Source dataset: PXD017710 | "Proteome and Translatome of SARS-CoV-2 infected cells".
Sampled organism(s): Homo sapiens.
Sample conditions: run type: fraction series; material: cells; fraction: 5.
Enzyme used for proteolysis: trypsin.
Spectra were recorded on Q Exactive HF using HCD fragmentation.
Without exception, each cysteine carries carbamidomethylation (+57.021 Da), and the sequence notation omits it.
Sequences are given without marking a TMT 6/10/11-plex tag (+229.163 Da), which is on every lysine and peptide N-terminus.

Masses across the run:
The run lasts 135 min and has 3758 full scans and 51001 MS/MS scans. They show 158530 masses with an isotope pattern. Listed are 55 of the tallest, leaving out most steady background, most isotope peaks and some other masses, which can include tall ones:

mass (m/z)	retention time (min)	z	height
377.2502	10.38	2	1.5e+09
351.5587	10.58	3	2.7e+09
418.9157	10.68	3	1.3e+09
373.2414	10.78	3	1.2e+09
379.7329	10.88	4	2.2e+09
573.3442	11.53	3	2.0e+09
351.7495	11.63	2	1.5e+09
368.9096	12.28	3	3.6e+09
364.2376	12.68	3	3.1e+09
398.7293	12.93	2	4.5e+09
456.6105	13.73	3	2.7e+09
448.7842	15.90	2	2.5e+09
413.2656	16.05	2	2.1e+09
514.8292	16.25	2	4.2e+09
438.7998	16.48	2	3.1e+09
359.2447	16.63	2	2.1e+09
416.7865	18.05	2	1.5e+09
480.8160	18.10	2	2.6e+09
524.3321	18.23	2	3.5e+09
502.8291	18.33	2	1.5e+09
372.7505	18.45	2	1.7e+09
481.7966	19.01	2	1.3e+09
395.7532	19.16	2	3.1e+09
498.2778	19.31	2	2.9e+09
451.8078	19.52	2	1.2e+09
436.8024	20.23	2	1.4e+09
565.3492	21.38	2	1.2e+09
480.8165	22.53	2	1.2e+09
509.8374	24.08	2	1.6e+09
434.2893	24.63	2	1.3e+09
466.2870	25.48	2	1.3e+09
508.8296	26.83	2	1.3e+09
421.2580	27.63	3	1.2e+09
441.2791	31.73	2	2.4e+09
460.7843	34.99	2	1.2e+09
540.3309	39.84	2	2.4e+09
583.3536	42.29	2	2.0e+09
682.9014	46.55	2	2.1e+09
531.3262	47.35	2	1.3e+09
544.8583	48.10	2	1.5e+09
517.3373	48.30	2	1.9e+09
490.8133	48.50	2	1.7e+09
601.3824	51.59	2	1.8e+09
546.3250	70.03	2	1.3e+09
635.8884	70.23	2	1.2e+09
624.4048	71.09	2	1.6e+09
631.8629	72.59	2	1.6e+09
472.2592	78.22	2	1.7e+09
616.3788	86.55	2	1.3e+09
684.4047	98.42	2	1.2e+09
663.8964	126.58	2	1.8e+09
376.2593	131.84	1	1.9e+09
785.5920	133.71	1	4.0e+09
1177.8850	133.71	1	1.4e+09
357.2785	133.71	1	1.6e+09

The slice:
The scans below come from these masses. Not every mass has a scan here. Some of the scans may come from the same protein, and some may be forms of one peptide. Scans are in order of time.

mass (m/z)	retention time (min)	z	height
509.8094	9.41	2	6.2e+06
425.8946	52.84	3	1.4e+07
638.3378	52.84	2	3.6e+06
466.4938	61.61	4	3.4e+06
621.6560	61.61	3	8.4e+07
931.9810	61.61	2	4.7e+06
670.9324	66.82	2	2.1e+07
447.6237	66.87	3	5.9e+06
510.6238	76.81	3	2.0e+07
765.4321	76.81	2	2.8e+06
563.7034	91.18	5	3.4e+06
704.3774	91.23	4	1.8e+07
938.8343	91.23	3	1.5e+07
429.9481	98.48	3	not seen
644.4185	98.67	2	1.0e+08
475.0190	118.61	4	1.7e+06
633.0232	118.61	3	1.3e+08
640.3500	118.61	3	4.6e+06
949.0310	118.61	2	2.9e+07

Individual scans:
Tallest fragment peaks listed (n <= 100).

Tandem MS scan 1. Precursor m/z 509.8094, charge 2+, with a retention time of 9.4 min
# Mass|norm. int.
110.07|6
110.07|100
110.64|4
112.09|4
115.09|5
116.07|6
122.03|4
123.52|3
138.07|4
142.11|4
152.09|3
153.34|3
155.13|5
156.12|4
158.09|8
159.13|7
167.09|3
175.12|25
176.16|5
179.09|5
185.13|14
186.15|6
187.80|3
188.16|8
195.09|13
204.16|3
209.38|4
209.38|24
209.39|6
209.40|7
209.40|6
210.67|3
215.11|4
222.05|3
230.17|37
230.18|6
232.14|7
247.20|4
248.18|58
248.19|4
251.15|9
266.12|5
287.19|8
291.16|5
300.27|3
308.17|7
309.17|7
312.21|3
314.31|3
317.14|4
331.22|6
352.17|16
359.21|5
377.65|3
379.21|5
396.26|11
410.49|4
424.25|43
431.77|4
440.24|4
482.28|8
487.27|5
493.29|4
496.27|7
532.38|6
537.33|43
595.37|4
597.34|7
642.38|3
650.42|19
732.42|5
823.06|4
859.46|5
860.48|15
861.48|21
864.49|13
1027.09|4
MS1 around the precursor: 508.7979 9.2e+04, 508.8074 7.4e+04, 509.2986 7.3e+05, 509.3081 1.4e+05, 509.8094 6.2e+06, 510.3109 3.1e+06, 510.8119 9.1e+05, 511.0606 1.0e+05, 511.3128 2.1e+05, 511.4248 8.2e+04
Best match: GHLIHGR, probability 99%
Protein: Acid ceramidase (ASAH1, Q13510)
Peak annotations: y1+ at 175.12, y2+ at 232.14, y4+ at 482.28, y5+ at 595.37, y6+ at 732.42, b1+ at 287.19, b2+ at 424.25, b3+ at 537.33, b4+ at 650.42, y1-NH3+ at 158.09, y2-NH3+ at 215.11, y3-NH3+ at 352.17, a2+ at 396.26, internal-IHG at 308.17, immonium H at 110.07, immonium R-NH3 at 112.09, intact tag at 230.17

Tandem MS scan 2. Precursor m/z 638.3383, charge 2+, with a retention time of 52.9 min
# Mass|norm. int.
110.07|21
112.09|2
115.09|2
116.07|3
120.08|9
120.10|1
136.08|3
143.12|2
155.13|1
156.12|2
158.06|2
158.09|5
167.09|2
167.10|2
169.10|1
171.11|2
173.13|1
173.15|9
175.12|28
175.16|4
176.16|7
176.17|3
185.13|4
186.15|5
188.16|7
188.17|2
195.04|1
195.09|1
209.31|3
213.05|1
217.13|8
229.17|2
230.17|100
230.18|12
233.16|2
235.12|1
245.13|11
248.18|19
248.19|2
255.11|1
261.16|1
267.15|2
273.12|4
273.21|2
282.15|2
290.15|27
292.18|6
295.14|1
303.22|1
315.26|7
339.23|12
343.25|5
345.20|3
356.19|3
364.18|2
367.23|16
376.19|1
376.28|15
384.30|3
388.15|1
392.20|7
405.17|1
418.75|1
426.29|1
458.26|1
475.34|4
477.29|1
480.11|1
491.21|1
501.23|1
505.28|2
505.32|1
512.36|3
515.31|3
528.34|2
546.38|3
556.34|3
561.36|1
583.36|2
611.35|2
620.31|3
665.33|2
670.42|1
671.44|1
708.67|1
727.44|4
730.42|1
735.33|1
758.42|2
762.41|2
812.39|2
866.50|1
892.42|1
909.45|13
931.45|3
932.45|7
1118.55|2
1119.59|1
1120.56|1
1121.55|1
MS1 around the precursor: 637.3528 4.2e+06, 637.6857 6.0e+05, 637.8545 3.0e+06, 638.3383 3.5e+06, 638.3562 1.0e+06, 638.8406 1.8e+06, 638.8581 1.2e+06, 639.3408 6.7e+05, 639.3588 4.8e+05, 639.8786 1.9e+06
Best match: HPFFLDDR, probability 99%
Protein: Acid ceramidase (ASAH1, Q13510)
Peak annotations: y1+ at 175.12, y2+ at 290.15, y3+ at 405.17, y5+ at 665.33, y6+ at 812.39, y7+ at 909.45, b1+ at 367.23, b3+ at 611.35, b4+ at 758.42, y1-NH3+ at 158.09, y2-NH3+ at 273.12, y3-NH3+ at 388.15, y4-NH3+ at 501.23, y7-NH3+ at 892.42, a1+ at 339.23, a3+ at 583.36, a4+ at 730.42, internal-FLD at 376.19, internal-PFF at 392.20, internal-FLDD at 491.21, internal-PFFL at 505.28, internal-PFFLD at 620.31, internal-PFFLDD at 735.33, immonium H at 110.07, immonium R-NH3 at 112.09, immonium F at 120.08, intact tag at 230.17

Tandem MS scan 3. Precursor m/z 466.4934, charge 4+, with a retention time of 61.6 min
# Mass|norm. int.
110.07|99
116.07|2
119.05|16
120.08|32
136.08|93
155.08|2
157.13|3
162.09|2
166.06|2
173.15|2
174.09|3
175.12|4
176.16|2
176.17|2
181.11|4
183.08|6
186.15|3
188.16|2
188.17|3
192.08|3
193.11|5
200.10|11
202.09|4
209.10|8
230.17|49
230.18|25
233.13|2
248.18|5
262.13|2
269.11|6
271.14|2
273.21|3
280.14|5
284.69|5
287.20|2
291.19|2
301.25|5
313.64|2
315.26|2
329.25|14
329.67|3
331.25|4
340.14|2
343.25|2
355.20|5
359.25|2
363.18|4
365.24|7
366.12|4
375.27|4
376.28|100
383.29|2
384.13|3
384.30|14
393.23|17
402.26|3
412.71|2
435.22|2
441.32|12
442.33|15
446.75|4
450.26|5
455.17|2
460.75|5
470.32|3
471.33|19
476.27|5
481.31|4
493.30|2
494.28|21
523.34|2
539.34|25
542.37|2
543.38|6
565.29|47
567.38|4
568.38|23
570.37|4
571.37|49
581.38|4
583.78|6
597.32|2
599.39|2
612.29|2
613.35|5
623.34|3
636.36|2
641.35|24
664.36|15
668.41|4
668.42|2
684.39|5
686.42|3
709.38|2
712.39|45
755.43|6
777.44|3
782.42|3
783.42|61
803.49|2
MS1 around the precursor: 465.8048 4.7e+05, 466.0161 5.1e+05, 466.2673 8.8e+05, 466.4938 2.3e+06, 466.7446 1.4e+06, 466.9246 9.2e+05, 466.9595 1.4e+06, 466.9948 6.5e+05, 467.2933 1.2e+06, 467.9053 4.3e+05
Best match: YTFAAHMDGTYK, probability 99%
Protein: Transmembrane emp24 domain-containing protein 2 (TMED2, Q15363)
Peak annotations: y1+ at 376.28, y2+ at 539.34, b1+ at 393.23, b2+ at 494.28, b3+ at 641.35, b4+ at 712.39, b5+ at 783.42, b6++ at 460.75, b8++ at 583.78, b9++ at 612.29, y1-NH3+ at 359.25, b2-H2O+ at 476.27, b3-H2O+ at 623.34, a1+ at 365.24, a3+ at 613.35, a4+ at 684.39, a5+ at 755.43, internal-AH-CO at 181.11, internal-AH at 209.10, internal-HM at 269.11, internal-AAH at 280.14, internal-AHM at 340.14, internal-HMD at 384.13, internal-AHMD at 455.17, immonium H at 110.07, immonium F at 120.08, immonium Y at 136.08, intact tag at 230.17

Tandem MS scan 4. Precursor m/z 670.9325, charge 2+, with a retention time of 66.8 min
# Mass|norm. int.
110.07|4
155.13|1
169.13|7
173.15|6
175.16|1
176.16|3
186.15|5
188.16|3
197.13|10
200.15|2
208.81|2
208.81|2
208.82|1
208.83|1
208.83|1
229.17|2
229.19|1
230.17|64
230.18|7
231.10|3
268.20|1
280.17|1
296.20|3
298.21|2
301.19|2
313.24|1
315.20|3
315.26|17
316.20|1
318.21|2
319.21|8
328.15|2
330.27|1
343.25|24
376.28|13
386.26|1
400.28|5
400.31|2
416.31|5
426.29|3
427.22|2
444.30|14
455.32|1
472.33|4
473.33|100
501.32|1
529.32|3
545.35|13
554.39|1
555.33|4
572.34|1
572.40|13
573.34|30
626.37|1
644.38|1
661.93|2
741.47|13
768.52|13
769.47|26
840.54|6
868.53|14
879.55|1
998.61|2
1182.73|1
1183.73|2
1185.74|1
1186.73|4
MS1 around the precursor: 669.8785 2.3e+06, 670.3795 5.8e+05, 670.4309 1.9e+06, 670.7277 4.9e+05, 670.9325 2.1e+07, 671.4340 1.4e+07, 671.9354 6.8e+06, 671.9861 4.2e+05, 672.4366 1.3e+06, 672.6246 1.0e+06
Best match: LTEPVVPK, probability 99%
Protein: Lysosomal acid phosphatase (ACP2, P11117)
Peak annotations: y1+ at 376.28, y2+ at 473.33, y3+ at 572.40, y5+ at 768.52, y7+ at 998.61, b1+ at 343.25, b2+ at 444.30, b3+ at 573.34, b5+ at 769.47, b6+ at 868.53, y2-H2O+ at 455.32, y3-H2O+ at 554.39, y6-H2O+ at 879.55, b2-H2O+ at 426.29, b3-H2O+ at 555.33, a1+ at 315.26, a2+ at 416.31, a3+ at 545.35, a5+ at 741.47, a6+ at 840.54, parent-H2O++ at 661.93, internal-PV-CO at 169.13, internal-PV at 197.13, internal-TE at 231.10, internal-PVV at 296.20, internal-TEP at 328.15, internal-TEPV at 427.22, intact tag at 230.17

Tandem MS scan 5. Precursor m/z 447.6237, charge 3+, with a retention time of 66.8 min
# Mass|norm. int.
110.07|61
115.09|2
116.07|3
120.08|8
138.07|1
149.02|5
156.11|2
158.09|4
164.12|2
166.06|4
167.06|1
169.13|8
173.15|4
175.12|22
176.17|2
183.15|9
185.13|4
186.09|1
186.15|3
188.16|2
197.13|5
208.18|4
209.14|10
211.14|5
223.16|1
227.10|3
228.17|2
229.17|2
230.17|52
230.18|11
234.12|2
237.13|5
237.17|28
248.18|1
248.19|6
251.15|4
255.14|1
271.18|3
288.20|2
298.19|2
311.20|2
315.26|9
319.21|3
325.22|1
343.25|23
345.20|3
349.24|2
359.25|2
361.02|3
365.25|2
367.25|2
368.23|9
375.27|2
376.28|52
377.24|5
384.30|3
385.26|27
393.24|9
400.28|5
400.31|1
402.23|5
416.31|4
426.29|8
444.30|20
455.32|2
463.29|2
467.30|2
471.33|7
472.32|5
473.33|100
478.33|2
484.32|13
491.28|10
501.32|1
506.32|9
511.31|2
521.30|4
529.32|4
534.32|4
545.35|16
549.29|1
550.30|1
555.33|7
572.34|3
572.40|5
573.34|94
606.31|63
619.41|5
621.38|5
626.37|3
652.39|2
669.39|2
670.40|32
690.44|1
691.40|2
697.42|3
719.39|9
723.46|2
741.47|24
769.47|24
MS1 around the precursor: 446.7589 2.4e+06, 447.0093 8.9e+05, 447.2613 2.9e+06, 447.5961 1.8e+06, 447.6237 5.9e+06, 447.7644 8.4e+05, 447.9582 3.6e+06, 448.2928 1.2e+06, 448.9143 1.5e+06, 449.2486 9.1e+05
Same neutral mass as scan 4, in a different charge state and at about the same time. The peaks in common include scan 4's b1+, b2+, b3+, b5+, y1+, y2+ and y3+.
Best match: LTEPVVPK, probability 99%
Protein: Lysosomal acid phosphatase (ACP2, P11117)
Peak annotations: y1+ at 376.28, y2+ at 473.33, y2++ at 237.17, y3+ at 572.40, b1+ at 343.25, b2+ at 444.30, b3+ at 573.34, b4+ at 670.40, b5+ at 769.47, y1-NH3+ at 359.25, y2-H2O+ at 455.32, b2-H2O+ at 426.29, b3-H2O+ at 555.33, b4-H2O+ at 652.39, a1+ at 315.26, a2+ at 416.31, a3+ at 545.35, a5+ at 741.47, internal-PV-CO at 169.13, internal-PV at 197.13, internal-EP at 227.10, intact tag at 230.17

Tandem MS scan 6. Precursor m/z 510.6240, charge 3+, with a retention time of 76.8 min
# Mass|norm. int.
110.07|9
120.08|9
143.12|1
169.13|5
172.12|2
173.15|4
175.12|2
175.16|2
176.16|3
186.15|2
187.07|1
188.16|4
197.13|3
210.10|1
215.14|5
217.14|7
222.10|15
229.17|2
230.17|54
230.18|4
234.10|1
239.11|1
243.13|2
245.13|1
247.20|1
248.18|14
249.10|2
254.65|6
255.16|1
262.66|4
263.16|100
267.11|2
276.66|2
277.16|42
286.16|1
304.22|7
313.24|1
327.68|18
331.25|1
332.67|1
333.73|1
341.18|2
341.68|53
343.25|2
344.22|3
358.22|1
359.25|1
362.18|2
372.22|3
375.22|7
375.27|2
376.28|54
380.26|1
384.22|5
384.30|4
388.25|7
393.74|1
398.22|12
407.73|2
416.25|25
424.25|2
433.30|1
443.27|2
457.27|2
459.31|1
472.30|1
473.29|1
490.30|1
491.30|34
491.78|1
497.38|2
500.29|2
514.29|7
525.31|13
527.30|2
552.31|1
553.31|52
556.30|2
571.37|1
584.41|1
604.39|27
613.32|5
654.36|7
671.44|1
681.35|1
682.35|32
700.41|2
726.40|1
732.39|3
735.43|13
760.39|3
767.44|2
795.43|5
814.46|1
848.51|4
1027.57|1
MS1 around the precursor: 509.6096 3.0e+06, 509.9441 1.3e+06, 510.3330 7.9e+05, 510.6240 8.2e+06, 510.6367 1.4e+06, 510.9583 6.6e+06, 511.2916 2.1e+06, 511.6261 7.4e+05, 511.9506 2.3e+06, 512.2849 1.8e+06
Best match: WHELMLDK, probability 99%
Protein: Acid ceramidase (ASAH1, Q13510)
Peak annotations: y1+ at 376.28, y2+ at 491.30, y3+ at 604.39, y4+ at 735.43, y5+ at 848.51, b1+ at 416.25, b2+ at 553.31, b2++ at 277.16, b3+ at 682.35, b3++ at 341.68, b4+ at 795.43, b4++ at 398.22, y1-NH3+ at 359.25, y2-H2O+ at 473.29, b3-H2O++ at 332.67, a1+ at 388.25, a2+ at 525.31, a3+ at 654.36, a4+ at 767.44, internal-EL-CO at 215.14, internal-LM-CO at 217.14, internal-HE-CO at 239.11, internal-EL at 243.13, internal-LM at 245.13, internal-HE-H2O at 249.10, internal-HE at 267.11, internal-LML at 358.22, immonium H at 110.07, intact tag at 230.17

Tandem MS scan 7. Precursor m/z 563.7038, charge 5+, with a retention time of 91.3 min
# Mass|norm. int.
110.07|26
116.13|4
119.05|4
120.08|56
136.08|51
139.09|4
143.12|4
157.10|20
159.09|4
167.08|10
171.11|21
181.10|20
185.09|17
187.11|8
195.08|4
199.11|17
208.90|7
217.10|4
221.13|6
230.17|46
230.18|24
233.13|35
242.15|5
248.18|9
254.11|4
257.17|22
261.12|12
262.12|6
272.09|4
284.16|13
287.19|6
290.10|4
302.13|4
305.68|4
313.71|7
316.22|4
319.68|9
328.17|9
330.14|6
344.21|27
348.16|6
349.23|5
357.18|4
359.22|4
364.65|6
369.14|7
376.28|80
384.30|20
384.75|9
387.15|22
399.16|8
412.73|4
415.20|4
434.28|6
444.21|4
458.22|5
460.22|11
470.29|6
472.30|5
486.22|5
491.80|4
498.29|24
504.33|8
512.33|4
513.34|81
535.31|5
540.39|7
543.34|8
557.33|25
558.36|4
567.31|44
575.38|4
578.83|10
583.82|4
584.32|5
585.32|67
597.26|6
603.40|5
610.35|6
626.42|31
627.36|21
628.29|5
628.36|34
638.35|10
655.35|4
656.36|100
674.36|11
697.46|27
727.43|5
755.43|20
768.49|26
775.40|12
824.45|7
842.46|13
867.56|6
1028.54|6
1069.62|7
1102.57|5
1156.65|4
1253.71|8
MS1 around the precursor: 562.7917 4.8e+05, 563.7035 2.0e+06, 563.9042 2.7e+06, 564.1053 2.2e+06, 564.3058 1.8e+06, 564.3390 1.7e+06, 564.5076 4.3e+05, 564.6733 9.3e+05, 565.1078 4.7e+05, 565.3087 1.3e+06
Best match: GGPGSAVSPYPTFNPSSDVAALHK, probability 99%
Protein: Annexin A1 (ANXA1, P04083)
Peak annotations: y1+ at 376.28, y2+ at 513.34, y2++ at 257.17, y3+ at 626.42, y3++ at 313.71, y4+ at 697.46, y4++ at 349.23, y5+ at 768.49, y5++ at 384.75, y6+ at 867.56, y6++ at 434.28, y7++ at 491.80, y8+ at 1069.62, y8++ at 535.31, y9+ at 1156.65, y9++ at 578.83, y10+ at 1253.71, y10++ at 627.36, b1+ at 287.19, b2+ at 344.21, b4+ at 498.29, b5+ at 585.32, b6+ at 656.36, b7+ at 755.43, b8+ at 842.46, b10+ at 1102.57, b5-H2O+ at 567.31, b6-H2O+ at 638.35, b8-H2O+ at 824.45, a2+ at 316.22, a4+ at 470.29, a5+ at 557.33, a6+ at 628.36, a7+ at 727.43, internal-AV-CO at 143.12, internal-SP-CO at 157.10, internal-SP-H2O at 167.08, internal-AV at 171.11, internal-PT-H2O at 181.10, internal-SP at 185.09, internal-VS at 187.11, internal-PT at 199.11, internal-PY-CO at 233.13, internal-VAA at 242.15, internal-PY at 261.12, internal-FN at 262.12, internal-SSD-H2O at 272.09, internal-VSP at 284.16, internal-SSD at 290.10, internal-SDV at 302.13, internal-SPY-H2O at 330.14, internal-SPY at 348.16, internal-DVAA at 357.18, internal-PSSD at 387.15, internal-PTFN at 460.22, internal-PSSDV at 486.22, immonium H at 110.07, immonium F at 120.08, immonium Y at 136.08, intact tag at 230.17

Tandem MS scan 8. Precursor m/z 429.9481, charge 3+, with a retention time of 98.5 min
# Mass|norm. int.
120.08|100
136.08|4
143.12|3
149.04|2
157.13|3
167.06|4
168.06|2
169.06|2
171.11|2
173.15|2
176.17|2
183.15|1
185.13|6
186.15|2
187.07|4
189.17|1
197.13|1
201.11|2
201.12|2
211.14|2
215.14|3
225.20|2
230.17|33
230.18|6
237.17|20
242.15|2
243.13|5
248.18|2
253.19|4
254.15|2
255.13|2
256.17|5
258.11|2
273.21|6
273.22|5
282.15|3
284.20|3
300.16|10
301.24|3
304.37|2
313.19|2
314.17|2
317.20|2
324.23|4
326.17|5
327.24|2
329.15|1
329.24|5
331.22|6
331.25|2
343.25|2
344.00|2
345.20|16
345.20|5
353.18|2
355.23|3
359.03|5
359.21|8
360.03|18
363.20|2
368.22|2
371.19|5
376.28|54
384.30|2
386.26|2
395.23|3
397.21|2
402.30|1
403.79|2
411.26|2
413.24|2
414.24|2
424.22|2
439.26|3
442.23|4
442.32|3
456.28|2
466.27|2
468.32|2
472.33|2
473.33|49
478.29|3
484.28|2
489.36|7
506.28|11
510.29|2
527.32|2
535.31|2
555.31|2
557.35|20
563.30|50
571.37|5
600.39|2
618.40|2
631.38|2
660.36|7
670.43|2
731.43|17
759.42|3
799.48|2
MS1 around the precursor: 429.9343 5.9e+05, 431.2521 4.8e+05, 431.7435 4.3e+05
Best match: VLDLELK, probability 95%
Protein: Annexin A1 (ANXA1, P04083)
Peak annotations: y1+ at 376.28, y2+ at 489.36, y3+ at 618.40, b1+ at 329.24, b2+ at 442.32, b3+ at 557.35, b4+ at 670.43, b5+ at 799.48, y3-H2O+ at 600.39, a1+ at 301.24, intact tag at 230.17

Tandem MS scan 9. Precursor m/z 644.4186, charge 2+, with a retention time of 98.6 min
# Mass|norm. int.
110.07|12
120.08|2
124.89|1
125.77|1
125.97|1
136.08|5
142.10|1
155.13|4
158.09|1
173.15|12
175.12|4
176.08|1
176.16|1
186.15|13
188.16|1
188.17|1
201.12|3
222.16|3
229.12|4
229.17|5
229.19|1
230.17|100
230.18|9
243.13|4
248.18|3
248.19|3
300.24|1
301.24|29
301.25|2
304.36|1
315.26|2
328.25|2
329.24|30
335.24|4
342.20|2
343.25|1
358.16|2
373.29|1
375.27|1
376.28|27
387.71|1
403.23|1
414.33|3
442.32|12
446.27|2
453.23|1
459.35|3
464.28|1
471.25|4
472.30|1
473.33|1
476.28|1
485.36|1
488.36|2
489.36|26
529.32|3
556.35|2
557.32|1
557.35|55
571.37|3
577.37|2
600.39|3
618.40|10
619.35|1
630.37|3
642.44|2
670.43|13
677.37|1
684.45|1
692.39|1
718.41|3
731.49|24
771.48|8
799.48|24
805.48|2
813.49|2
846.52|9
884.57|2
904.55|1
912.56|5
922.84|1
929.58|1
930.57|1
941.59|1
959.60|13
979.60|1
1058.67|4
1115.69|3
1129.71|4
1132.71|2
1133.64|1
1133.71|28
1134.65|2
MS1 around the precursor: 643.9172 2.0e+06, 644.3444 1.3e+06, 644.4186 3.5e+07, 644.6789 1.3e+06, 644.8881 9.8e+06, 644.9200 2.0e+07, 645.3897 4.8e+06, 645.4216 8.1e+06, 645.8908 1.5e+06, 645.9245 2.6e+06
Same neutral mass as scan 8, in a different charge state and at about the same time. The peaks in common include that scan's b1+, b2+, b3+, b4+, b5+, y1+, y2+ and y3+.
Best match: VLDLELK, probability 99%
Protein: Annexin A1 (ANXA1, P04083)
Peak annotations: y1+ at 376.28, y2+ at 489.36, y3+ at 618.40, y4+ at 731.49, y5+ at 846.52, y6+ at 959.60, b1+ at 329.24, b2+ at 442.32, b3+ at 557.35, b4+ at 670.43, b5+ at 799.48, b6+ at 912.56, y3-H2O+ at 600.39, y6-H2O+ at 941.59, a1+ at 301.24, a2+ at 414.33, a4+ at 642.44, a5+ at 771.48, a6+ at 884.57, internal-LD-CO at 201.12, internal-LD at 229.12, internal-LE at 243.13, internal-LDL at 342.20, internal-DLE at 358.16, internal-LDLE at 471.25, intact tag at 230.17

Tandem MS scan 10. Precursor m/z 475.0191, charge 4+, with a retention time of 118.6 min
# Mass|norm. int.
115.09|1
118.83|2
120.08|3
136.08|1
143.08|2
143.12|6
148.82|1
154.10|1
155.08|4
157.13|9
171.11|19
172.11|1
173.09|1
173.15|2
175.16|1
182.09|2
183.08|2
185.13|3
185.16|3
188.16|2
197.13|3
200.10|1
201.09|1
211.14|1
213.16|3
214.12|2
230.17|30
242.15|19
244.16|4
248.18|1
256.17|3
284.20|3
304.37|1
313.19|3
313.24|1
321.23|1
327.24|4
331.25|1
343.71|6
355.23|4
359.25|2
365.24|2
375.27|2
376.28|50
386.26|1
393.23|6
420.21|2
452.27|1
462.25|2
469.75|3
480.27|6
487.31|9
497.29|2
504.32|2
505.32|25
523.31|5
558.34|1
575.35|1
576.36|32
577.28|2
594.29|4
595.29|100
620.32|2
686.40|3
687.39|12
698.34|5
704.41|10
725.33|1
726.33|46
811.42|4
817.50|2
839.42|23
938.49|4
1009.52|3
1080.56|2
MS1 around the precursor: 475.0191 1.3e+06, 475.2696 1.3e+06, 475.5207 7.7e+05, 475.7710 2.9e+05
Best match: YSDMIVAAIQAEK, probability 99%
Protein: Histone H1.0 (H1-0, P07305)
Peak annotations: y1+ at 376.28, y2+ at 505.32, y3+ at 576.36, y4+ at 704.41, y5+ at 817.50, b1+ at 393.23, b2+ at 480.27, b3+ at 595.29, b4+ at 726.33, b5+ at 839.42, b6+ at 938.49, b7+ at 1009.52, b8+ at 1080.56, y1-NH3+ at 359.25, y2-H2O+ at 487.31, y2-H2O++ at 244.16, y3-H2O+ at 558.34, y4-H2O+ at 686.40, y4-NH3+ at 687.39, y4-H2O++ at 343.71, b2-H2O+ at 462.25, b3-H2O+ at 577.28, a1+ at 365.24, a2+ at 452.27, a4+ at 698.34, a5+ at 811.42, internal-AA-CO at 115.09, internal-AA at 143.08, internal-VA-CO at 143.12, internal-AI-CO at 157.13, internal-VA at 171.11, internal-QA-CO at 172.11, internal-AE-CO at 173.09, internal-AE-H2O at 183.08, internal-AI at 185.13, internal-IV-CO at 185.16, internal-QA at 200.10, internal-AE at 201.09, internal-IV at 213.16, internal-IQ at 242.15, internal-AAI at 256.17, internal-IVA at 284.20, internal-AIQ at 313.19, internal-IVAA at 355.23, immonium Y at 136.08, intact tag at 230.17

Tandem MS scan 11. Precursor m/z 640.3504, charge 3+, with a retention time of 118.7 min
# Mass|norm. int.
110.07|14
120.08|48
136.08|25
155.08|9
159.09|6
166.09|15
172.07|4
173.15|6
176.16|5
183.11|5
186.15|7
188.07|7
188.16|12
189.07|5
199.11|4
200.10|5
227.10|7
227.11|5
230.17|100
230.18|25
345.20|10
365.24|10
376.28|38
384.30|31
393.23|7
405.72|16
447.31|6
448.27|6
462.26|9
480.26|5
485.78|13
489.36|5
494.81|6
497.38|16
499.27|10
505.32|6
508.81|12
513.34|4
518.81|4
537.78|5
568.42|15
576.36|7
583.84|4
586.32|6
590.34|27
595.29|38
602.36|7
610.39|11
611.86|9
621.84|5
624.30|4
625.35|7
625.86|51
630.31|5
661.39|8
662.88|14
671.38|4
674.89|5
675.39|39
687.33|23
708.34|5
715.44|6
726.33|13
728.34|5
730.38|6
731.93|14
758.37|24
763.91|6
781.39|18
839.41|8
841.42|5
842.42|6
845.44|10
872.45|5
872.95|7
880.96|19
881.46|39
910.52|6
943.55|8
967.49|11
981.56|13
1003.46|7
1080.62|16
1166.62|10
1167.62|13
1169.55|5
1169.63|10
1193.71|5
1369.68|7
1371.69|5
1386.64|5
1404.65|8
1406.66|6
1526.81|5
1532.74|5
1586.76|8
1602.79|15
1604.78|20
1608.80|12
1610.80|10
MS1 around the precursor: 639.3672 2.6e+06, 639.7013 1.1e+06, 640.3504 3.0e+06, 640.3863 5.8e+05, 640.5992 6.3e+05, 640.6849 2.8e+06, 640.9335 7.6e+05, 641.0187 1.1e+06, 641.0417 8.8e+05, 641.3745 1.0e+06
Best match: none found

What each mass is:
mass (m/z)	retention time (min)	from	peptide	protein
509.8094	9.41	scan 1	GHLIHGR	ASAH1
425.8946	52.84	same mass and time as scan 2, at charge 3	HPFFLDDR	ASAH1
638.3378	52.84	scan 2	HPFFLDDR	ASAH1
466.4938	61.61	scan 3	YTFAAHMDGTYK	TMED2
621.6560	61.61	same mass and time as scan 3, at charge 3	YTFAAHMDGTYK	TMED2
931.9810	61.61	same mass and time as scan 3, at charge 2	YTFAAHMDGTYK	TMED2
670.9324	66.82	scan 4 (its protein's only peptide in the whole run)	LTEPVVPK	ACP2 (rests on one peptide)
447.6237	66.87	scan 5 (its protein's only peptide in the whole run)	LTEPVVPK	ACP2 (rests on one peptide)
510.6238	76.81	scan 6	WHELMLDK	ASAH1
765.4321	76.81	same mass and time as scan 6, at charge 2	WHELMLDK	ASAH1
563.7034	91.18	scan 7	GGPGSAVSPYPTFNPSSDVAALHK	ANXA1
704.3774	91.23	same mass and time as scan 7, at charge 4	GGPGSAVSPYPTFNPSSDVAALHK	ANXA1
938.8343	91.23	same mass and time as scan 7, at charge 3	GGPGSAVSPYPTFNPSSDVAALHK	ANXA1
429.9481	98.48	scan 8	VLDLELK	ANXA1
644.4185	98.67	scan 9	VLDLELK	ANXA1
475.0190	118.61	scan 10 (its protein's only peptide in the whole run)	YSDMIVAAIQAEK	H1-0 (rests on one peptide)
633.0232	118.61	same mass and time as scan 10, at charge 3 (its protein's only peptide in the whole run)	YSDMIVAAIQAEK	H1-0 (rests on one peptide)
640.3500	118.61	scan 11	unassigned	-
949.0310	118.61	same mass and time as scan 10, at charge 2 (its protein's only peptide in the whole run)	YSDMIVAAIQAEK	H1-0 (rests on one peptide)

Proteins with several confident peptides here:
- Scans 1, 2 and 6: 3 peptides of Acid ceramidase (ASAH1, Q13510). These scans cover residues 62-69, 153-159 and 326-333 of its 395 residues.
- Scans 7, 8 and 9: 2 peptides of Annexin A1 (ANXA1, P04083). These scans cover residues 30-53 and 251-257 of its 346 residues.